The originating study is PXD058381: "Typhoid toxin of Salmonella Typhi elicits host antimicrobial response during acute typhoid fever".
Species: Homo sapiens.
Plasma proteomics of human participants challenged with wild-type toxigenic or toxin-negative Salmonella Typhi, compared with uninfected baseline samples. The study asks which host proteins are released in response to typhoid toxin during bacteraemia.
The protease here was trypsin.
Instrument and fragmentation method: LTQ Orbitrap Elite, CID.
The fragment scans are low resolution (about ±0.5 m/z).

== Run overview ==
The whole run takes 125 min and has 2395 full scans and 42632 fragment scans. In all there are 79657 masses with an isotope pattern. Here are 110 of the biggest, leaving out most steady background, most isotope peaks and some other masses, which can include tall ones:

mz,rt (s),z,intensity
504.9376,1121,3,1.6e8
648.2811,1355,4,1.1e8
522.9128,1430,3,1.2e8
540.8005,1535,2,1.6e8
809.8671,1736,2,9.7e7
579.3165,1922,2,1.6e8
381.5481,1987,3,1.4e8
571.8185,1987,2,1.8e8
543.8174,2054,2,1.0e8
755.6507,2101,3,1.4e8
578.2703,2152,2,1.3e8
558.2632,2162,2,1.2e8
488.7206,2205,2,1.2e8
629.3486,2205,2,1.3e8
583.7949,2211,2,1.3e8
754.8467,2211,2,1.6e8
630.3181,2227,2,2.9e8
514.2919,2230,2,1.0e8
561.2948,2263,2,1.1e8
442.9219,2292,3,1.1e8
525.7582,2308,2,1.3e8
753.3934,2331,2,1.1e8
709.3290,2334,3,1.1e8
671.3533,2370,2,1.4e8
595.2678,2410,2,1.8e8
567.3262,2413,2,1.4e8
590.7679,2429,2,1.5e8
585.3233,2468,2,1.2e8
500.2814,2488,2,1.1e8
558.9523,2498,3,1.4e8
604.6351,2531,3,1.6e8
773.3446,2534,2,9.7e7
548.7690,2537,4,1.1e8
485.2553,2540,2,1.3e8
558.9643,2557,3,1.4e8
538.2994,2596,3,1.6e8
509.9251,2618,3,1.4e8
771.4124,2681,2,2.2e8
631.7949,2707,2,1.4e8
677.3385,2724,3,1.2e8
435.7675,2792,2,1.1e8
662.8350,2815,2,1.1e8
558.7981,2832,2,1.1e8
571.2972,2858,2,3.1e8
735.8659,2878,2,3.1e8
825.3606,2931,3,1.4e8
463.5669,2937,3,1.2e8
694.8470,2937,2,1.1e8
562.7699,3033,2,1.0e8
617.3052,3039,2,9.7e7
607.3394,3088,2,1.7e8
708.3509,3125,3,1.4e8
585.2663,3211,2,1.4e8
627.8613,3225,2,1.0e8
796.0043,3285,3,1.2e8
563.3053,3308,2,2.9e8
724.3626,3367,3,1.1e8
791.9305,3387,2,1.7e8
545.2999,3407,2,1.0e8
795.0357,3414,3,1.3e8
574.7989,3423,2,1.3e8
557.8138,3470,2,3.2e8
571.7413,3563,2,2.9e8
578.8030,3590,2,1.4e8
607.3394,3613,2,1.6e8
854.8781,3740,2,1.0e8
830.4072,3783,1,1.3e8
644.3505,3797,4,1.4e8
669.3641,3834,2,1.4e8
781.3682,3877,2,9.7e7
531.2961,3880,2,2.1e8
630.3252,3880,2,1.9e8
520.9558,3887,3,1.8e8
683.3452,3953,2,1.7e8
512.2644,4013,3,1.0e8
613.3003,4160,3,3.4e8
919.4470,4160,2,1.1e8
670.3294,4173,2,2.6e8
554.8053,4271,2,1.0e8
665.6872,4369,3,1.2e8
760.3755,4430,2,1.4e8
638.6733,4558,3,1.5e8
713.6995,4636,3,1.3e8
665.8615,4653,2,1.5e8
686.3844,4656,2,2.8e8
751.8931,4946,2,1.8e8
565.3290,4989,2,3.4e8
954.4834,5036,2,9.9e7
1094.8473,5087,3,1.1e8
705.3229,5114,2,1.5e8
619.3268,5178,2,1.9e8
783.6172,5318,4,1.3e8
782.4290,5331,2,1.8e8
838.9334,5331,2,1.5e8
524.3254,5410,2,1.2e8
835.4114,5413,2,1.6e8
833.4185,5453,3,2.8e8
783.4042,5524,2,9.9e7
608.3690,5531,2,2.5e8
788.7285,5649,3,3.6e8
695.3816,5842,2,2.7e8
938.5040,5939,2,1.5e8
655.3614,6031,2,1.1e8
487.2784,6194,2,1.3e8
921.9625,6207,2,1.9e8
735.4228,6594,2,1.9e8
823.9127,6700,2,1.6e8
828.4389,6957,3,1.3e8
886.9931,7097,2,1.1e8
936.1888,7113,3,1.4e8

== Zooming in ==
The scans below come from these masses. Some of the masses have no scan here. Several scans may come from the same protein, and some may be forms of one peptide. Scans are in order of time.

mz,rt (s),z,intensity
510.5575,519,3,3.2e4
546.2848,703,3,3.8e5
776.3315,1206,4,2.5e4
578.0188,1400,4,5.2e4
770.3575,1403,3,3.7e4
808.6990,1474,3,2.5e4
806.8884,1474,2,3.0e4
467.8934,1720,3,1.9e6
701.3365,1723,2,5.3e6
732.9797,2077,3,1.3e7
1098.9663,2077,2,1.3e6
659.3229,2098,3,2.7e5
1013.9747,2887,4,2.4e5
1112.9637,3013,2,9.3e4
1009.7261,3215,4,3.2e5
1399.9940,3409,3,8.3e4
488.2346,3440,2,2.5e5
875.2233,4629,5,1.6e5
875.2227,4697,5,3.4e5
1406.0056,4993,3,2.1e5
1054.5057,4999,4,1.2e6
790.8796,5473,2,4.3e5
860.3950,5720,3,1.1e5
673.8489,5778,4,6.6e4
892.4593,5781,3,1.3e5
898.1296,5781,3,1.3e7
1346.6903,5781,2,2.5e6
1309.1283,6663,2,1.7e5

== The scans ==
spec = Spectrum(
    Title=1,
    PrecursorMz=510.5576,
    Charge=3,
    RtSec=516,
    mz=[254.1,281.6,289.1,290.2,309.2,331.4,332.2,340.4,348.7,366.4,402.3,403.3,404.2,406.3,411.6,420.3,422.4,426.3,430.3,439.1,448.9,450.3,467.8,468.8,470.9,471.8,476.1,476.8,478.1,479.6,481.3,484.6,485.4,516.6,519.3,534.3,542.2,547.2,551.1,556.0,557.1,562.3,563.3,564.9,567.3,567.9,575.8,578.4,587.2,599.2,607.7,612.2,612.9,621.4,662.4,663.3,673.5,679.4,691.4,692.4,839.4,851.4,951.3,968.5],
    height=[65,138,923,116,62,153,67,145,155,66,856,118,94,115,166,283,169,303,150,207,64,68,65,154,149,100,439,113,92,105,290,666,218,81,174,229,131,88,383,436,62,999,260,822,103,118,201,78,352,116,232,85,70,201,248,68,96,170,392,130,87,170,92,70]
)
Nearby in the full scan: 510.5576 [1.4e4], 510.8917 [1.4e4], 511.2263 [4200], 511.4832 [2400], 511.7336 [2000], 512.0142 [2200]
Annotation:
y2: 289.1
b7++: 420.3
b8++: 484.6
y5: 562.3
y5 iso1: 563.3
y10-H2O++: 578.4
y10++: 587.2
b11++: 621.4
y6: 691.4
y6 iso1: 692.4
b7: 839.4
b8: 968.5
First choice: KVEGDM(+15.99)YESAN(+0.98)NR (0.25)
Protein: Histone acetyltransferase p300 (EP300, Q09472), if the peptide is right

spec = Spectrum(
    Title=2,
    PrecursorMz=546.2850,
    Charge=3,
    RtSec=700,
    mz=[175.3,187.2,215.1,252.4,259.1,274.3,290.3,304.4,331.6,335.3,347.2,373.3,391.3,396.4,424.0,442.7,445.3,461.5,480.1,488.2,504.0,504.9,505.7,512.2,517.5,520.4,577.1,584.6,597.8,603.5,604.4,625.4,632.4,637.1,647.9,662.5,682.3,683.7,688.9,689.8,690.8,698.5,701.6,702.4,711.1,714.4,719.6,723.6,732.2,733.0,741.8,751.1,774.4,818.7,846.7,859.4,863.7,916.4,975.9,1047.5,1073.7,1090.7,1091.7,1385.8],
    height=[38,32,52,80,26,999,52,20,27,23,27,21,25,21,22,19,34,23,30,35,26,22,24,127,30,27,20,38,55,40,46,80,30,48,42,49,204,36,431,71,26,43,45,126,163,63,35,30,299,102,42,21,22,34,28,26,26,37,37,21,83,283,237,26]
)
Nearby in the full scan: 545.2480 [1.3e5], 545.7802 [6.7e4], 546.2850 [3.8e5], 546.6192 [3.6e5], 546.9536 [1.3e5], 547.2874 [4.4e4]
Annotation:
y1: 175.3
y4++: 274.3
y2: 304.4
b6++: 396.4
y7++: 424.0
y5: 604.4
b5: 662.5
y11-NH3++: 682.3
b12++: 732.2
y7: 846.7
b9-NH3: 1073.7
b9: 1090.7
b9 iso1: 1091.7
First choice: TRYIQT(+27.99)ELGSRER (0.65); else (+27.99)-TRYIQTELGSRER (0.05)
Protein: Chondroitin sulfate glucuronyltransferase (CHPF2, Q9P2E5), if the peptide is right

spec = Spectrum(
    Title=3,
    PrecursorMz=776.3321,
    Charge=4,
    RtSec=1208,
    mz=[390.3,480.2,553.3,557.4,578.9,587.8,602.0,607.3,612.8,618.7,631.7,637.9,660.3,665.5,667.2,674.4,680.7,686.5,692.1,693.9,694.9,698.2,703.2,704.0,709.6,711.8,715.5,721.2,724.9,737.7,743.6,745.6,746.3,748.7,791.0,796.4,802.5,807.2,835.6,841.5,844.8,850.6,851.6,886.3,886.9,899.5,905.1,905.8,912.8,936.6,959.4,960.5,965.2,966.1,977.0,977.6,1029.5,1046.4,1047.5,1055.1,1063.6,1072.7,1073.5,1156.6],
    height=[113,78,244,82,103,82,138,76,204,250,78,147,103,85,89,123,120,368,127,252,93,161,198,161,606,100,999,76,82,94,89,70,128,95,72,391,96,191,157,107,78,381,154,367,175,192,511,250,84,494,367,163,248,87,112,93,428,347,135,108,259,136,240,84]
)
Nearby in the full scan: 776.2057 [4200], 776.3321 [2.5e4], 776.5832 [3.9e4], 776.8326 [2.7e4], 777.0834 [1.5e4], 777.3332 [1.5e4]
Annotation:
y3: 390.3
y4: 553.3
y9++: 587.8
b10++: 602.0
y10-H2O++: 607.3
b19+++: 686.5
b12++: 693.9
b20+++: 715.5
y13++: 746.3
y6: 796.4
b14++: 807.2
b15++: 835.6
b16++: 886.3
y24+++ or b24+++: 905.1
b17++: 936.6
b7 or y7: 959.4
b18++: 965.2
y8: 1046.4
y8 iso1: 1047.5
b20-H2O++ or y20-H2O++: 1063.6
y20++ or b20++: 1072.7
b9: 1073.5
First choice: C(+57.02)DNC(+57.02)RRPGGEPSPEGTTGQSYN(+0.98)QYSQR (0.60); else C(+57.02)DNC(+57.02)RRPGGEPSPEGTTGQSYNQ(+0.98)YSQR (0.35)
Protein: Fibronectin (FN1, P02751)

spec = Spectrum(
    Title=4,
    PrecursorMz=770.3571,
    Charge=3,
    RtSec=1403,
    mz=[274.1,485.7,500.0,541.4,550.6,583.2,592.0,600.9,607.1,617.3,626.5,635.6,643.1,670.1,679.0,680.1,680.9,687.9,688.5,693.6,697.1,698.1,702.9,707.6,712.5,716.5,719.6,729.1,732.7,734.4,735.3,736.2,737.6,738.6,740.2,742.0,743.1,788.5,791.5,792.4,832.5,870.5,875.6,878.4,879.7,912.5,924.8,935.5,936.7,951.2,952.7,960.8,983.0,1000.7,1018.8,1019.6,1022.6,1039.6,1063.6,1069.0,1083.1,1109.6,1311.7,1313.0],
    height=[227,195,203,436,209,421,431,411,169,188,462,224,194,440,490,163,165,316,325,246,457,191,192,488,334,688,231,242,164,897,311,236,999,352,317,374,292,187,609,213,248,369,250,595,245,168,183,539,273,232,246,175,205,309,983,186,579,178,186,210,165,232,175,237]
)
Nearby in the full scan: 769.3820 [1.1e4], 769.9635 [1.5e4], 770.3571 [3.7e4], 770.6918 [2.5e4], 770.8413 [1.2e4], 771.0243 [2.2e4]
Annotation:
y2: 274.1
b8++: 500.0
b9++: 550.6
b4: 583.2
b10++: 600.9
b12++: 687.9
b20+++: 712.5
b13++: 716.5
y6: 734.4
y6 iso1: 735.3
b15++: 788.5
y7: 791.5
y7 iso1: 792.4
b7: 870.5
y8: 878.4
y9: 935.5
y9 iso1: 936.7
b18++: 960.8
b19++: 1018.8
y10: 1022.6
y11: 1109.6
y13: 1311.7
First choice: C(+57.02)ERHTSVQTTSSGSGPFTDVR (0.99)
Protein: Fibronectin (FN1, P02751)

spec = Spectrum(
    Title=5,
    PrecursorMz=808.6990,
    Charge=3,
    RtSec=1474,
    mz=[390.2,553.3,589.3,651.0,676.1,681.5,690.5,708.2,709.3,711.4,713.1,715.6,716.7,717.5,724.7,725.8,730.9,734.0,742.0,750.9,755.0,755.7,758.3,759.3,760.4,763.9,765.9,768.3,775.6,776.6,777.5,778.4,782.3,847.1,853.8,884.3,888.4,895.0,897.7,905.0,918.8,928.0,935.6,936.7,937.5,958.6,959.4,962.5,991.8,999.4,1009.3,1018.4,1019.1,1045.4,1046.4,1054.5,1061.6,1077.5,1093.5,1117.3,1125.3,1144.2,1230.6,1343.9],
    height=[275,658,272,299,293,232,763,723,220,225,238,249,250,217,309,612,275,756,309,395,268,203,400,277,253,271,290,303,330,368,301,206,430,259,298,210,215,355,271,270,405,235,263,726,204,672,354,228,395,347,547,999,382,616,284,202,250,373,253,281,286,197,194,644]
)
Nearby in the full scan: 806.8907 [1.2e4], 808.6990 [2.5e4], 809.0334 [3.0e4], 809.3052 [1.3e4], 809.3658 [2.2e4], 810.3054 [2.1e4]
Annotation:
y3: 390.2
y4: 553.3
y5 or b14-H2O++: 681.5
b14++: 690.5
y12++: 716.7
b15++: 734.0
b9: 935.6
b18++: 936.7
y7: 958.6
y7 iso1: 959.4
b19++: 1018.4
y8: 1045.4
y8 iso1: 1046.4
b20++: 1061.6
b11: 1093.5
y10: 1230.6
First choice: (+27.99)-RPGGEPSPEGTTGQSYNQYSQR (0.80); else RPGGEPS(+27.99)PEGTTGQSYNQYSQR (0.10)
Protein: Fibronectin (FN1, P02751)

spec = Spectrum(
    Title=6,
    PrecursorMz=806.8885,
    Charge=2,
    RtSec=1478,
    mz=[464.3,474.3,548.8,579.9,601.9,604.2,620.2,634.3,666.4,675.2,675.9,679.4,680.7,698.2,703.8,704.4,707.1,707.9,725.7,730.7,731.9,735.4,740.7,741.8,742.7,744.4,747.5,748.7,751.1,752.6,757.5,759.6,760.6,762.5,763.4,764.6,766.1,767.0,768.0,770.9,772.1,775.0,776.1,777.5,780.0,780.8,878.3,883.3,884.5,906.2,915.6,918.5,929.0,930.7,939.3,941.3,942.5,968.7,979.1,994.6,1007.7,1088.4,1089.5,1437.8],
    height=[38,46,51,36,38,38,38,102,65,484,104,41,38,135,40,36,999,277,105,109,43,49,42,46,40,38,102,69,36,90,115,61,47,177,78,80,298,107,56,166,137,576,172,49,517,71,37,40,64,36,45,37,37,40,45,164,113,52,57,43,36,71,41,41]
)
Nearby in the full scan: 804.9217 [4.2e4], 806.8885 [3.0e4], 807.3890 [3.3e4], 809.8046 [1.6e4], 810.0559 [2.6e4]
Annotation:
y4: 474.3
y5: 634.3
y12++: 707.1
y6: 747.5
y13++: 757.5
y7: 884.5
y8: 941.3
y8 iso1: 942.5
y9: 1088.4
y9 iso1: 1089.5
First choice: VTPNLM(+15.99)GHLC(+57.02)GNQR (0.99)
Protein: Extracellular matrix protein 1 (ECM1, Q16610)

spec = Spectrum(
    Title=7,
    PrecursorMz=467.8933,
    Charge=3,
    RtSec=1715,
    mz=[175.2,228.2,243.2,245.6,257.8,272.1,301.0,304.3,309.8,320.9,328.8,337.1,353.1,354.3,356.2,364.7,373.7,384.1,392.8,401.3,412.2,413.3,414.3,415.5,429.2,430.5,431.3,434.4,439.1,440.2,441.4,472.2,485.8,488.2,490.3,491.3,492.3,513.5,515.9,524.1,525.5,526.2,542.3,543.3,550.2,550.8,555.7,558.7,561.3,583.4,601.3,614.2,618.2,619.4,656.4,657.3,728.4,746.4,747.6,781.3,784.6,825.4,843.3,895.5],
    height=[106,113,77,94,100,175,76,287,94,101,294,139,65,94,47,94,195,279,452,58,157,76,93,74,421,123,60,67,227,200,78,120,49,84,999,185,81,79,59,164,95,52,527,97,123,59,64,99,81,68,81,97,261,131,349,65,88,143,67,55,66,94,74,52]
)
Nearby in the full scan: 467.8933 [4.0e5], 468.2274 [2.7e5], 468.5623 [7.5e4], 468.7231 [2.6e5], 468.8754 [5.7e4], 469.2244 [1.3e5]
Annotation:
y1: 175.2
y3++: 245.6
y2: 304.3
y4++: 309.8
b5++: 328.8
y5++: 373.7
b6++: 392.8
b3-NH3: 412.2
b3: 429.2
y3: 490.3
y3 iso1: 491.3
b4: 542.3
b4 iso1: 543.3
y4-NH3: 601.3
b9++: 614.2
y4: 618.2
y4 iso1: 619.4
b5: 656.4
b5 iso1: 657.3
y5: 746.4
First choice: HYQINQQWER (0.99)
Protein: Fibronectin (FN1, P02751)

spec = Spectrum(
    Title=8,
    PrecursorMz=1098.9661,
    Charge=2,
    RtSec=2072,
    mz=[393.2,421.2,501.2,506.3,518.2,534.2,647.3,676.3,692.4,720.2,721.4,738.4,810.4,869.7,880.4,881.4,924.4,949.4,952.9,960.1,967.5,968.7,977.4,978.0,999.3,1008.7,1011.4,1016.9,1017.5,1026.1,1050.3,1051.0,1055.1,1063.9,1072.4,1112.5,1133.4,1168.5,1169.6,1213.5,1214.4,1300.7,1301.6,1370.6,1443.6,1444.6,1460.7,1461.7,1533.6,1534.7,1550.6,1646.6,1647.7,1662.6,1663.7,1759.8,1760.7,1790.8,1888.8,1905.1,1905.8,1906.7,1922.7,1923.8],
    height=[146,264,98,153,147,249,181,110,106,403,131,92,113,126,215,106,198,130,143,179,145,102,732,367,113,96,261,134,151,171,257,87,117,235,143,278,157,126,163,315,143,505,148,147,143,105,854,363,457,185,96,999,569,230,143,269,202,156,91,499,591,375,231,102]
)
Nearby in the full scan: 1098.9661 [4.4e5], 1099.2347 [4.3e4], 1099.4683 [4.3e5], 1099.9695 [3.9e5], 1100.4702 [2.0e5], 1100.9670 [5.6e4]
Annotation:
b4-NH3: 421.2
y4-NH3: 501.2
y4: 518.2
b5-NH3: 534.2
y5: 647.3
b6-NH3: 720.2
b6-NH3 iso1: 721.4
y6: 810.4
b7-NH3 or y14++: 880.4
y7: 924.4
b8-NH3: 967.5
b8-NH3 iso1: 968.7
y16++: 977.4
y8: 1011.4
b17++ or y17-H2O++: 1026.1
y9: 1112.5
b10-H2O: 1168.5
b10-NH3: 1169.6
y10: 1213.5
y10 iso1: 1214.4
y11: 1300.7
y11 iso1: 1301.6
b12-NH3: 1370.6
y12-NH3: 1443.6
y12-NH3 iso1: 1444.6
y12: 1460.7
y12 iso1: 1461.7
b13-NH3: 1533.6
b13-NH3 iso1: 1534.7
b13: 1550.6
y13: 1646.6
y13 iso1: 1647.7
b14-NH3: 1662.6
b14-NH3 iso1: 1663.7
y14: 1759.8
y14 iso1: 1760.7
b15-NH3: 1790.8
b16: 1922.7
b16 iso1: 1923.8
First choice: QDGHLWC(+57.02)STTSNYEQDQK (0.99)
Protein: Fibronectin (FN1, P02751)

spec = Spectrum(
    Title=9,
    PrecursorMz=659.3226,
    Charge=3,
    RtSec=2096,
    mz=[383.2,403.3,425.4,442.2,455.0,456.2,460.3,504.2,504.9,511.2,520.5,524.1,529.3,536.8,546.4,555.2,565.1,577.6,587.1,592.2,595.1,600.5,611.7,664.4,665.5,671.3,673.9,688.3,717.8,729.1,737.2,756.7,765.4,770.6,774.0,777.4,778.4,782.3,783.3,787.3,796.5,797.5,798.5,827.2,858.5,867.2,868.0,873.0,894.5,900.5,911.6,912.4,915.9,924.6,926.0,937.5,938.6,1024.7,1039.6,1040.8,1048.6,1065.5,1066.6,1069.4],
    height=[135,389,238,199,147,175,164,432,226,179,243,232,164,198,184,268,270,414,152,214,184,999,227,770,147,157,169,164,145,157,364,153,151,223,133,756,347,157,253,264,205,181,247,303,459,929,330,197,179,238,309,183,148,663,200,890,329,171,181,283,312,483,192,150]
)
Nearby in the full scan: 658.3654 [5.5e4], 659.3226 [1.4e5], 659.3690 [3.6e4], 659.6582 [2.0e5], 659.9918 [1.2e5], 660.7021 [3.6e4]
Annotation:
y4: 403.3
b8++: 456.2
y5: 504.2
b9++: 520.5
b10++: 600.5
y6: 664.4
y6 iso1: 665.5
b12++: 737.2
y7: 777.4
y7 iso1: 778.4
b13++: 787.3
b7: 798.5
y15++: 867.2
b15++: 873.0
b8: 911.6
b8 iso1: 912.4
y16++: 924.6
y8: 937.5
y8 iso1: 938.6
b9: 1039.6
y9: 1065.5
y9 iso1: 1066.6
First choice: KDNRGNLLQC(+57.02)IC(+57.02)TGNGR (0.99)
Protein: Fibronectin (FN1, P02751)

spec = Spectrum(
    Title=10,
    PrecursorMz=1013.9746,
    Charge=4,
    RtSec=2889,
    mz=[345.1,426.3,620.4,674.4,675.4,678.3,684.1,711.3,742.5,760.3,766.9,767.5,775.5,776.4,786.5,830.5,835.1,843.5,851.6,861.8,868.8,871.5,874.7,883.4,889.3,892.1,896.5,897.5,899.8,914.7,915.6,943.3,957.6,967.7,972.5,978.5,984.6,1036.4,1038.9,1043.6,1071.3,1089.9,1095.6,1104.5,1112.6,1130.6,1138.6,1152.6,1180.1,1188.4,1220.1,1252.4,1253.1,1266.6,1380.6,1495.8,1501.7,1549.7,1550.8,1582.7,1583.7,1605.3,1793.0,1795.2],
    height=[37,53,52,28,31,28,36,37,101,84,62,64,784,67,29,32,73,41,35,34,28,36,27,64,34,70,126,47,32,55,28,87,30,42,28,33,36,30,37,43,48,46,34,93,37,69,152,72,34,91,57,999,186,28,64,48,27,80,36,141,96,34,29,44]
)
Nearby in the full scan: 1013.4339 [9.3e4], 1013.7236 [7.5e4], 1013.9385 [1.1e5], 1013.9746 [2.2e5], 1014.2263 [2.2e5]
Annotation:
y6: 742.5
y14++: 775.5
y7: 843.5
y16++: 889.3
y8-H2O: 896.5
y8: 914.7
y8 iso1: 915.6
b9-H2O: 978.5
y9: 1043.6
b31+++: 1104.5
b21++: 1138.6
b22++: 1188.4
b23++: 1252.4
y14: 1549.7
y14 iso1: 1550.8
b15-NH3: 1582.7
b15-NH3 iso1: 1583.7
b30++: 1605.3
First choice: SLPM(+15.99)DHPDSSQHGPPFEGQSQVQPPPSQEATPLQQEK selected as M+1 (0.90)
Protein: Extracellular matrix protein 1 (ECM1, Q16610)

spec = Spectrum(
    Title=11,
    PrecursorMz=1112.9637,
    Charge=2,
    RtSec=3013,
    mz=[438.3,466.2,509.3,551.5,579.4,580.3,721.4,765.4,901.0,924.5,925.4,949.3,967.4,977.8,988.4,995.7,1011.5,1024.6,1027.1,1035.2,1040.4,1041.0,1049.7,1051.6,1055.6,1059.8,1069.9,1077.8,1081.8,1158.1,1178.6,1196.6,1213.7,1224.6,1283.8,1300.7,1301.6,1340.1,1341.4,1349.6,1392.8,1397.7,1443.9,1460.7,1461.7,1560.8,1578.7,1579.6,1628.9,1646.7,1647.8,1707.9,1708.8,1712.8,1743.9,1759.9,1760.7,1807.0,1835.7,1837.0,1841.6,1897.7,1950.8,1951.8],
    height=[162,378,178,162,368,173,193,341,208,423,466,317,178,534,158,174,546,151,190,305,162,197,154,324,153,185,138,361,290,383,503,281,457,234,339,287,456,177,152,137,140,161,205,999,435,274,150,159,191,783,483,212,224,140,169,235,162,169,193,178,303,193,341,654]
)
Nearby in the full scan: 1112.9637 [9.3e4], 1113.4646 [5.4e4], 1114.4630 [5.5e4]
Relative to scan 8, this peptide measures about 28.00 Da heavier. Recurring here: scan 8's y7, y8, y10, y11, y12, y13, y14 and y16++. Moved by the same mass: that scan's b13 to 1578.7, b16 to 1950.8.
Annotation:
a4: 438.3
b4: 466.2
b5: 579.4
b5 iso1: 580.3
b6: 765.4
y7: 924.5
b7: 925.4
y15++: 949.3
y16++: 977.8
y8: 1011.5
y17++: 1035.2
b10-H2O or y10-NH3: 1196.6
y10: 1213.7
y11: 1300.7
b11: 1301.6
b12-H2O: 1397.7
y12: 1460.7
y12 iso1: 1461.7
b13-H2O: 1560.8
b13: 1578.7
b13 iso1: 1579.6
y13: 1646.7
y13 iso1: 1647.8
b14: 1707.9
b14 iso1: 1708.8
y14: 1759.9
b15: 1835.7
b16: 1950.8
First choice: (+27.99)-QDGHLWC(+57.02)STTSNYEQDQK (0.90)
Protein: Fibronectin (FN1, P02751)

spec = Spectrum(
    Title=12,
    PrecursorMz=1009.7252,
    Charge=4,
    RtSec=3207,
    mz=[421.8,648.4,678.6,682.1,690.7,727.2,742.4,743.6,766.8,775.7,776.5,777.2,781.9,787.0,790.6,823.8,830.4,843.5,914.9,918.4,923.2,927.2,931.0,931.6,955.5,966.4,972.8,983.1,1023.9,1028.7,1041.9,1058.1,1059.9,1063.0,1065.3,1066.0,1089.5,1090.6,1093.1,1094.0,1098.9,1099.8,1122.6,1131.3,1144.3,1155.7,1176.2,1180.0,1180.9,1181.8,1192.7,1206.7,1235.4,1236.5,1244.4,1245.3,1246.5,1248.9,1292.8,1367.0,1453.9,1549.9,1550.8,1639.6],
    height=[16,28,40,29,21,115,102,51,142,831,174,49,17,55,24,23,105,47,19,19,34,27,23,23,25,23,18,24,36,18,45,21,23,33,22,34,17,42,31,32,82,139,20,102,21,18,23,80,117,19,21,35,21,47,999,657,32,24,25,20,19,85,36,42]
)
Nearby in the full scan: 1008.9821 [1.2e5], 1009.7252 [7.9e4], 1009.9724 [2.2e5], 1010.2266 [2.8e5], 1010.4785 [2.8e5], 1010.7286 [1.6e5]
Annotation:
y12++: 678.6
y13++: 727.2
y6: 742.4
y6 iso1: 743.6
y14++: 775.7
y7: 843.5
b31+++: 1098.9
b22++: 1180.0
b23++: 1244.4
b24++: 1292.8
y14: 1549.9
y14 iso1: 1550.8
First choice: SLPMDHPDSSQHGPPFEGQSQVQPPPSQEATPLQQEK (0.90)
Protein: Extracellular matrix protein 1 (ECM1, Q16610)

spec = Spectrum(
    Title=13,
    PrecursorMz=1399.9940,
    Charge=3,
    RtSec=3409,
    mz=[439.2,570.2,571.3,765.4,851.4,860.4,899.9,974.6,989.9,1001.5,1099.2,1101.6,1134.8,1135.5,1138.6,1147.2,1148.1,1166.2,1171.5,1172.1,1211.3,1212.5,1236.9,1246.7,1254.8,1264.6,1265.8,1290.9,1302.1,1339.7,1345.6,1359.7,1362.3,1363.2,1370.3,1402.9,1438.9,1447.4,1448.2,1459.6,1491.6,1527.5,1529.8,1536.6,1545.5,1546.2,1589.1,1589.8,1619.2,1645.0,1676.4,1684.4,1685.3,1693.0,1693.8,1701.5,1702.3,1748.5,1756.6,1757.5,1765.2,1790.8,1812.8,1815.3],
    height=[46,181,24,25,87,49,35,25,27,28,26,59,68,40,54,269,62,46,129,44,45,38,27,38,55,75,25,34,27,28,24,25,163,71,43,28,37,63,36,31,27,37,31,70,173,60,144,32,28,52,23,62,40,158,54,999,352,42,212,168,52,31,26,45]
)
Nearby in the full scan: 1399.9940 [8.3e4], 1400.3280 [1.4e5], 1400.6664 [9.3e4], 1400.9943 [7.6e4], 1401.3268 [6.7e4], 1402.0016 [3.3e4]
Annotation:
b4: 439.2
b5: 570.2
b5 iso1: 571.3
y13++: 851.4
y6: 860.4
y8: 1101.6
y18++: 1147.2
y30-H2O+++: 1171.5
y19++: 1211.3
y9-H2O: 1246.7
y20++: 1254.8
y9: 1264.6
y9 iso1: 1265.8
b13-NH3: 1359.7
y22++: 1362.3
y24++: 1447.4
y11: 1529.8
y26++: 1545.5
y27++: 1589.1
y29++: 1701.5
y30-H2O++: 1756.6
b32++: 1790.8
First choice: (-17.03)-QAQQMVQPQSPVAVSQSKPGC(+57.02)YDNGKHYQINQQWER (0.99)
Protein: Fibronectin (FN1, P02751)

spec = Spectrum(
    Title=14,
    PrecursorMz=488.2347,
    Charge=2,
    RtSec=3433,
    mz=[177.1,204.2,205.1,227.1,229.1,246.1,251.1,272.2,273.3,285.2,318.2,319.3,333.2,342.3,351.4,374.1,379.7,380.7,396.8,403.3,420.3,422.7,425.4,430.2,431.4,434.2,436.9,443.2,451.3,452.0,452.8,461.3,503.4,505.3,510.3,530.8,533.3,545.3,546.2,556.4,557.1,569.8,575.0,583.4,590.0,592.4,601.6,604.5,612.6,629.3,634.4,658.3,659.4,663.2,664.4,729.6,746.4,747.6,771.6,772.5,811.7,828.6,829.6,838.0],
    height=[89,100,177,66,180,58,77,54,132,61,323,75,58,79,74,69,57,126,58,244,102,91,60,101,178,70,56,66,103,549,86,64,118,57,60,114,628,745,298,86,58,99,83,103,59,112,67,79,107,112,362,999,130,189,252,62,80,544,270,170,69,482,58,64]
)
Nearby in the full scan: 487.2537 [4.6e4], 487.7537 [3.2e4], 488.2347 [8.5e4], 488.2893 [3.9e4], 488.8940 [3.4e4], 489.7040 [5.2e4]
Annotation:
b2: 229.1
y2: 246.1
y5++: 273.3
y3: 333.2
y4: 430.2
y5: 545.3
y7: 747.6
First choice: LDSDDPSVK (0.99)
Protein: Histone-lysine N-methyltransferase 2C (KMT2C, Q8NEZ4)

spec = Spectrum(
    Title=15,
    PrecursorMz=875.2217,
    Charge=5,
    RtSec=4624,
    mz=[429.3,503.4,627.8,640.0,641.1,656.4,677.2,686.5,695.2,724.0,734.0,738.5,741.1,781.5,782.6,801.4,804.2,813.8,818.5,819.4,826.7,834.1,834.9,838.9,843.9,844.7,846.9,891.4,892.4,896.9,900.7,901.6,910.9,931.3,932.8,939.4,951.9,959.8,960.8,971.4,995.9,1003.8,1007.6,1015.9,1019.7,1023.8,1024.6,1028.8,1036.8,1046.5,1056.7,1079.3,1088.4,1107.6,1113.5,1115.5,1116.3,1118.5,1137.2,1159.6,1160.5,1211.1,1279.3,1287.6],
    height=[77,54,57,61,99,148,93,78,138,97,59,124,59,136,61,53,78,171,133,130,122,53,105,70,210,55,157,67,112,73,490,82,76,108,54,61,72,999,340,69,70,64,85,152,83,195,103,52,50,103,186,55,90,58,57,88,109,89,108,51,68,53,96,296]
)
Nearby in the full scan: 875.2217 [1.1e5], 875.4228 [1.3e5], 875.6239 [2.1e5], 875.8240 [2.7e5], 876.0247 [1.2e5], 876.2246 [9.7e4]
Annotation:
y6: 801.4
b16++: 843.9
b17++: 900.7
y15++: 910.9
y16++: 959.8
y17++: 1023.8
b10: 1115.5
y19++: 1116.3
y20++: 1159.6
First choice: TPFVTHPGYDTGN(+0.98)GIQLPGTSGQQPSVGQQMIFEEHGFRR (0.15); else TPFVTHPGYDTGNGIQLPGTSGQQPSVGQQ(+0.98)MIFEEHGFRR (0.10); else TPFVTHPGYDTGNGIQLPGTSGQQPSVGQ(+0.98)QMIFEEHGFRR (0.10)
Protein: Fibronectin (FN1, P02751), if the peptide is right

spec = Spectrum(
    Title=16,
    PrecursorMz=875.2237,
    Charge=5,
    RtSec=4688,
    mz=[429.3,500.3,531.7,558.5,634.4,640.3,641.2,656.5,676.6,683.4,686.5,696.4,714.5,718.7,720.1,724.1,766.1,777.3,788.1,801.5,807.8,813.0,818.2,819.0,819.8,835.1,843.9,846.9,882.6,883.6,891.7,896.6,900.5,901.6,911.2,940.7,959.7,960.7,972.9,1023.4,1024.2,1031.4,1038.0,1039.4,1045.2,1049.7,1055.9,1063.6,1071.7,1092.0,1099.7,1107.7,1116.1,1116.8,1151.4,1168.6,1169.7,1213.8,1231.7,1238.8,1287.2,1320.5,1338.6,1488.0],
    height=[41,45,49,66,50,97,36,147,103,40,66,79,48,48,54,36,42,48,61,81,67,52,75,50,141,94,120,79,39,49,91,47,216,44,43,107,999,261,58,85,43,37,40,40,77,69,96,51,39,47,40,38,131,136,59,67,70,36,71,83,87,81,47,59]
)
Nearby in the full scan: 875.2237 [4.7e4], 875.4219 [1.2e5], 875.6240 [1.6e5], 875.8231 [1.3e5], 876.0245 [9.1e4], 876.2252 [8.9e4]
Annotation:
b6: 683.4
y6: 801.5
b16++: 843.9
b17-H2O++: 891.7
b17++: 900.5
y16++: 959.7
y17++: 1023.4
b21++: 1071.7
y19++: 1116.1
y22++: 1238.8
y23++: 1287.2
b26++: 1320.5
First choice: TPFVTHPGYDTGN(+0.98)GIQLPGTSGQQPSVGQQMIFEEHGFRR (0.85)
Protein: Fibronectin (FN1, P02751)

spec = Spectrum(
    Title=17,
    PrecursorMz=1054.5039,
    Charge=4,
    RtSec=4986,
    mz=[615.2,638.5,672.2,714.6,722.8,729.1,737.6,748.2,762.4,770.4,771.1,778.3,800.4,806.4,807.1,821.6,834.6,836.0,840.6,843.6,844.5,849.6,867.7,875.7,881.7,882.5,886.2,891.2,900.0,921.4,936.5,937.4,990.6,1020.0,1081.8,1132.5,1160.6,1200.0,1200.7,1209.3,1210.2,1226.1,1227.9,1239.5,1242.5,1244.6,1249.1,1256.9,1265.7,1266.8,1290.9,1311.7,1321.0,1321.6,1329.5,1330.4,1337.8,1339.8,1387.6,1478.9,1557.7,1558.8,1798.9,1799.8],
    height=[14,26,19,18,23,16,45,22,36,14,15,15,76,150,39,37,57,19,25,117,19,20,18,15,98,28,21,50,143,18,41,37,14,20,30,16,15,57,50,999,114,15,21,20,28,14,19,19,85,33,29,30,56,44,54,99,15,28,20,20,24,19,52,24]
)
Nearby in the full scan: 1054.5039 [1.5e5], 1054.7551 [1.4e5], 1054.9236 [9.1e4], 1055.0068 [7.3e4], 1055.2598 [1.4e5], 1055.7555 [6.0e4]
Annotation:
b14++: 722.8
b7-H2O: 762.4
y22+++: 806.4
b16++: 843.6
y15++: 881.7
b17++: 900.0
y19++: 1081.8
y22++: 1209.3
b24++: 1227.9
y23++: 1265.7
y24++: 1329.5
y37+++: 1339.8
b13: 1387.6
b15: 1557.7
b15 iso1: 1558.8
b17: 1798.9
b17 iso1: 1799.8
First choice: TPFVTHPGYDTGNGIQLPGTSGQQPSVGQQMIFEEHGFR (0.90)
Protein: Fibronectin (FN1, P02751)

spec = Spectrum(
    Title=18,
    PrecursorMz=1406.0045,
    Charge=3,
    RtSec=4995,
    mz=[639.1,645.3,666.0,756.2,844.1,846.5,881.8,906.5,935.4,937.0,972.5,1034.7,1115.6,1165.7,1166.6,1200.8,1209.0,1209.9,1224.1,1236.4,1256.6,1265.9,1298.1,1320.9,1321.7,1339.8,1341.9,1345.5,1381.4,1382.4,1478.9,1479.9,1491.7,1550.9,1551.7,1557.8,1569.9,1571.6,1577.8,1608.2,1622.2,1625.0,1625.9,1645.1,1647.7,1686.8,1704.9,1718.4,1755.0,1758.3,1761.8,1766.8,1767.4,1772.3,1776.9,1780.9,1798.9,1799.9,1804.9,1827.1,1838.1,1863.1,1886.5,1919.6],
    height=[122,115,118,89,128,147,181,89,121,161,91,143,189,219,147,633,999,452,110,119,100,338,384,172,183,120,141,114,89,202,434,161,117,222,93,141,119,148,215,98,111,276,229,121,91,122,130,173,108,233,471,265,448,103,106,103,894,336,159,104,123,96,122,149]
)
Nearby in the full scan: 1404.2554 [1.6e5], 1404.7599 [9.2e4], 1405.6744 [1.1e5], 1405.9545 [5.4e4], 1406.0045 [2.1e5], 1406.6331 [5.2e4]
Annotation:
y5: 645.3
y15++: 881.8
y8: 1034.7
b10: 1115.6
y9: 1165.7
y9 iso1: 1166.6
y22++: 1209.0
y23++: 1265.9
y37+++: 1339.8
y12: 1478.9
y12 iso1: 1479.9
y29++: 1550.9
b15: 1557.8
y13: 1577.8
y30++: 1608.2
y32++: 1718.4
y15: 1761.8
y33++: 1766.8
b34-H2O++: 1776.9
b17-H2O: 1780.9
b17: 1798.9
b17 iso1: 1799.9
First choice: TPFVTHPGYDTGNGIQLPGTSGQQPSVGQQMIFEEHGFR selected as M+1 (0.85)
Protein: Fibronectin (FN1, P02751)

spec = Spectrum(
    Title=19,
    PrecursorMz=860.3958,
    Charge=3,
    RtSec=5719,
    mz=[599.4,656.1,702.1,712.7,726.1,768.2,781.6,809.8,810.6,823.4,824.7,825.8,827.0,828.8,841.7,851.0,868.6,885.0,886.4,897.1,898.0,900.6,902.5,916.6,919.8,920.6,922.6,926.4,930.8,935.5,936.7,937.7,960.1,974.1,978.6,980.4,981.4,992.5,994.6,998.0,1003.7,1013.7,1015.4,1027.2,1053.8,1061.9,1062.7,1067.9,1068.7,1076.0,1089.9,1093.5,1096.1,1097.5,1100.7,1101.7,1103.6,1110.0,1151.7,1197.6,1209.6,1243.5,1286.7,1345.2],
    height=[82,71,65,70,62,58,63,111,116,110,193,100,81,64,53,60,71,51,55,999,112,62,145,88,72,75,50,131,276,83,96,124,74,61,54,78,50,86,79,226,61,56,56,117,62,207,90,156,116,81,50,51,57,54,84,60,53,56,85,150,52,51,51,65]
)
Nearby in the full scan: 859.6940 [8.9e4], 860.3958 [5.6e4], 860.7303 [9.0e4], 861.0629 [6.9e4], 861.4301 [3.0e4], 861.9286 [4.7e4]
Annotation:
b12++ or y11++: 599.4
b8: 823.4
b20-H2O++ or y7: 897.1
b22++: 1003.7
y11 or b12: 1197.6
First choice: HEDGSLSPTGSEAGGGGEGEPPRDKR (0.90)
Protein: Zinc finger homeobox protein 2 (ZFHX2, Q9C0A1)

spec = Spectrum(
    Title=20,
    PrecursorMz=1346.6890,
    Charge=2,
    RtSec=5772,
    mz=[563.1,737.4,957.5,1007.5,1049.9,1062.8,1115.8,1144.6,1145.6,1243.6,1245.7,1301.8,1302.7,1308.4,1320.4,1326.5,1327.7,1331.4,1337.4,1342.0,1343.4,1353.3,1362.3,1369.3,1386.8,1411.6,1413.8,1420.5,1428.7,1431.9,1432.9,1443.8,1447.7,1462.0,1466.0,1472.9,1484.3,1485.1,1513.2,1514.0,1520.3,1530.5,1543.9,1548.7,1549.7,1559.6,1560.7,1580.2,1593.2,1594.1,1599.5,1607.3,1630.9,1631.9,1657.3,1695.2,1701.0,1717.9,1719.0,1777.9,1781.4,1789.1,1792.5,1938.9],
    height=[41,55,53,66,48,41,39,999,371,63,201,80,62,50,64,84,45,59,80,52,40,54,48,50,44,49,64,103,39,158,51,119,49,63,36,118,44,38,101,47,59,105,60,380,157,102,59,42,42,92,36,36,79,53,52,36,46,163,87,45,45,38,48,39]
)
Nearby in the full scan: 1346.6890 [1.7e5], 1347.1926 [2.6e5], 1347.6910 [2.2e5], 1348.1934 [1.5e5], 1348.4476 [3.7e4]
Annotation:
y6: 737.4
b9-H2O: 957.5
b10: 1062.8
y10: 1144.6
y10 iso1: 1145.6
b12-H2O: 1243.6
y11: 1245.7
parent-H2O++: 1337.4
y12-H2O: 1413.8
y12: 1431.9
y12 iso1: 1432.9
b13: 1447.7
b14: 1548.7
b14 iso1: 1549.7
y13: 1559.6
y13 iso1: 1560.7
y14: 1630.9
y14 iso1: 1631.9
y15: 1717.9
y15 iso1: 1719.0
b18-NH3: 1938.9
First choice: FTQVTPTSLSAQWTPPNVQLTGYR (0.90)
Protein: Fibronectin (FN1, P02751)

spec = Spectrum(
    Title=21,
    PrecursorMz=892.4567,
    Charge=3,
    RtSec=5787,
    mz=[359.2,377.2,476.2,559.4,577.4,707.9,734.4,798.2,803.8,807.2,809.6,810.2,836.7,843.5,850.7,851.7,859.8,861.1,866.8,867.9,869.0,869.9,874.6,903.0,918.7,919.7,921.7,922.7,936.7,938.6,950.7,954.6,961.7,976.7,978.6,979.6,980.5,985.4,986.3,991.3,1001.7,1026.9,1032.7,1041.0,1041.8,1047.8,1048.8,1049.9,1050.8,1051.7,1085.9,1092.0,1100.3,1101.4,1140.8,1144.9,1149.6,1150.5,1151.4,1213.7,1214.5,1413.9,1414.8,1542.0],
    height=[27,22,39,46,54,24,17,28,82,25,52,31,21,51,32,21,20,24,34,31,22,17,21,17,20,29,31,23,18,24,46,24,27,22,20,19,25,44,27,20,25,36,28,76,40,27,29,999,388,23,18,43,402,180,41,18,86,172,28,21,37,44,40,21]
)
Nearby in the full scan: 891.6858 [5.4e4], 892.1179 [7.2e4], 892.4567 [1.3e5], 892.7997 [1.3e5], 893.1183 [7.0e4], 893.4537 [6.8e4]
Annotation:
b3-H2O: 359.2
b4: 476.2
b5-H2O: 559.4
b5: 577.4
y12++: 707.9
y18++: 1001.7
y19++: 1049.9
y20++: 1100.3
y21++: 1150.5
First choice: FTQVTPTSLSAQWTPPN(-17.03)VQLTGYR (0.15); else FTQVTPTSLSAQWTPPNVQ(-17.03)LTGYR (0.15); else FTQVTPTSLSAQ(-17.03)WTPPNVQLTGYR (0.05)
Protein: Fibronectin (FN1, P02751), if the peptide is right

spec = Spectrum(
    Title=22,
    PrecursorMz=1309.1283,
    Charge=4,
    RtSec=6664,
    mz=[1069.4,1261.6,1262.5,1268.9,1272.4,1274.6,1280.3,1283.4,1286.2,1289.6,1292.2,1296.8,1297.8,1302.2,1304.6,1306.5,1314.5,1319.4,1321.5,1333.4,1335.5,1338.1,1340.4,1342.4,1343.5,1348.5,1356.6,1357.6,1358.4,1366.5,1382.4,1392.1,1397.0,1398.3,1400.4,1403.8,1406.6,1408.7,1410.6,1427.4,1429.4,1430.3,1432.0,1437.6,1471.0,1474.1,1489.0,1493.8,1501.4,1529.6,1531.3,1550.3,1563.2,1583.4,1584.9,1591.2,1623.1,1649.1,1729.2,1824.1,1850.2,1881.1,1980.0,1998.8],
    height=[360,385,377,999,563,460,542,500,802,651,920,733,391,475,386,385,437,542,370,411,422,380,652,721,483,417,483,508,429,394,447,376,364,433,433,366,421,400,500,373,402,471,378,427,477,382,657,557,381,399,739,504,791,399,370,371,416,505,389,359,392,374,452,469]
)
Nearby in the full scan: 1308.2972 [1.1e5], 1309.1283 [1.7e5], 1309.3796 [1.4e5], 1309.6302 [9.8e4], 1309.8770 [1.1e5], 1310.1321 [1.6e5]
Annotation: no ion series assigned
First choice: not identified

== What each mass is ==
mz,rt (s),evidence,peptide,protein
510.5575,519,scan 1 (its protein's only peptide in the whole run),KVEGDM(+15.99)YESAN(+0.98)NR (only a guess),"EP300, if the peptide is right (rests on one peptide)"
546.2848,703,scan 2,TRYIQT(+27.99)ELGSRER (uncertain),"CHPF2, if the peptide is right"
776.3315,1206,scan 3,C(+57.02)DNC(+57.02)RRPGGEPSPEGTTGQSYN(+0.98)QYSQR (site uncertain),FN1
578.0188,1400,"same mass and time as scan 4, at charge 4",C(+57.02)ERHTSVQTTSSGSGPFTDVR,FN1
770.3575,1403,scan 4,C(+57.02)ERHTSVQTTSSGSGPFTDVR,FN1
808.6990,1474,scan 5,(+27.99)-RPGGEPSPEGTTGQSYNQYSQR (site uncertain),FN1
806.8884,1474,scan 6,VTPNLM(+15.99)GHLC(+57.02)GNQR,ECM1
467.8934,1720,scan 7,HYQINQQWER,FN1
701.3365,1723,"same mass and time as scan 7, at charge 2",HYQINQQWER,FN1
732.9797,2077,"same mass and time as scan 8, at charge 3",QDGHLWC(+57.02)STTSNYEQDQK,FN1
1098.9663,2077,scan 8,QDGHLWC(+57.02)STTSNYEQDQK,FN1
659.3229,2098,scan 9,KDNRGNLLQC(+57.02)IC(+57.02)TGNGR,FN1
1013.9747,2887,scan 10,SLPM(+15.99)DHPDSSQHGPPFEGQSQVQPPPSQEATPLQQEK selected as M+1,ECM1
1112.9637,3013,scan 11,(+27.99)-QDGHLWC(+57.02)STTSNYEQDQK,FN1
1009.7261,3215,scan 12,SLPMDHPDSSQHGPPFEGQSQVQPPPSQEATPLQQEK,ECM1
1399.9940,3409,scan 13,(-17.03)-QAQQMVQPQSPVAVSQSKPGC(+57.02)YDNGKHYQINQQWER,FN1
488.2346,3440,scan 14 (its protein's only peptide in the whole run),LDSDDPSVK,KMT2C (rests on one peptide)
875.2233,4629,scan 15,TPFVTHPGYDTGN(+0.98)GIQLPGTSGQQPSVGQQMIFEEHGFRR (only a guess),"FN1, if the peptide is right"
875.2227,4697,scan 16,TPFVTHPGYDTGN(+0.98)GIQLPGTSGQQPSVGQQMIFEEHGFRR,FN1
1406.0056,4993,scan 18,TPFVTHPGYDTGNGIQLPGTSGQQPSVGQQMIFEEHGFR selected as M+1,FN1
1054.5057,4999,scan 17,TPFVTHPGYDTGNGIQLPGTSGQQPSVGQQMIFEEHGFR,FN1
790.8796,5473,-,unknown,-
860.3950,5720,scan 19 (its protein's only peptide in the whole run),HEDGSLSPTGSEAGGGGEGEPPRDKR,ZFHX2 (rests on one peptide)
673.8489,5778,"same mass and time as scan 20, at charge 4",FTQVTPTSLSAQWTPPNVQLTGYR,FN1
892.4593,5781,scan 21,FTQVTPTSLSAQWTPPN(-17.03)VQLTGYR (only a guess),"FN1, if the peptide is right"
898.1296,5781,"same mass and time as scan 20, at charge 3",FTQVTPTSLSAQWTPPNVQLTGYR,FN1
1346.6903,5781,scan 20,FTQVTPTSLSAQWTPPNVQLTGYR,FN1
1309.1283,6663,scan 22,unknown,-

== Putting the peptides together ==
- Scans 3, 4, 5, 7, 8, 9, 11, 13, 16, 17, 18 and 20: 10 peptides of Fibronectin (FN1, P02751). These scans cover residues 32-67, 249-265, 270-290, 380-397, 1821-1844, 2111-2150 and 2421-2447 of its 2477 residues. Scans 15 and 21 may belong here too.
- Scans 6, 10 and 12: 2 peptides of Extracellular matrix protein 1 (ECM1, Q16610). These scans cover residues 54-90 and 417-430 of its 540 residues.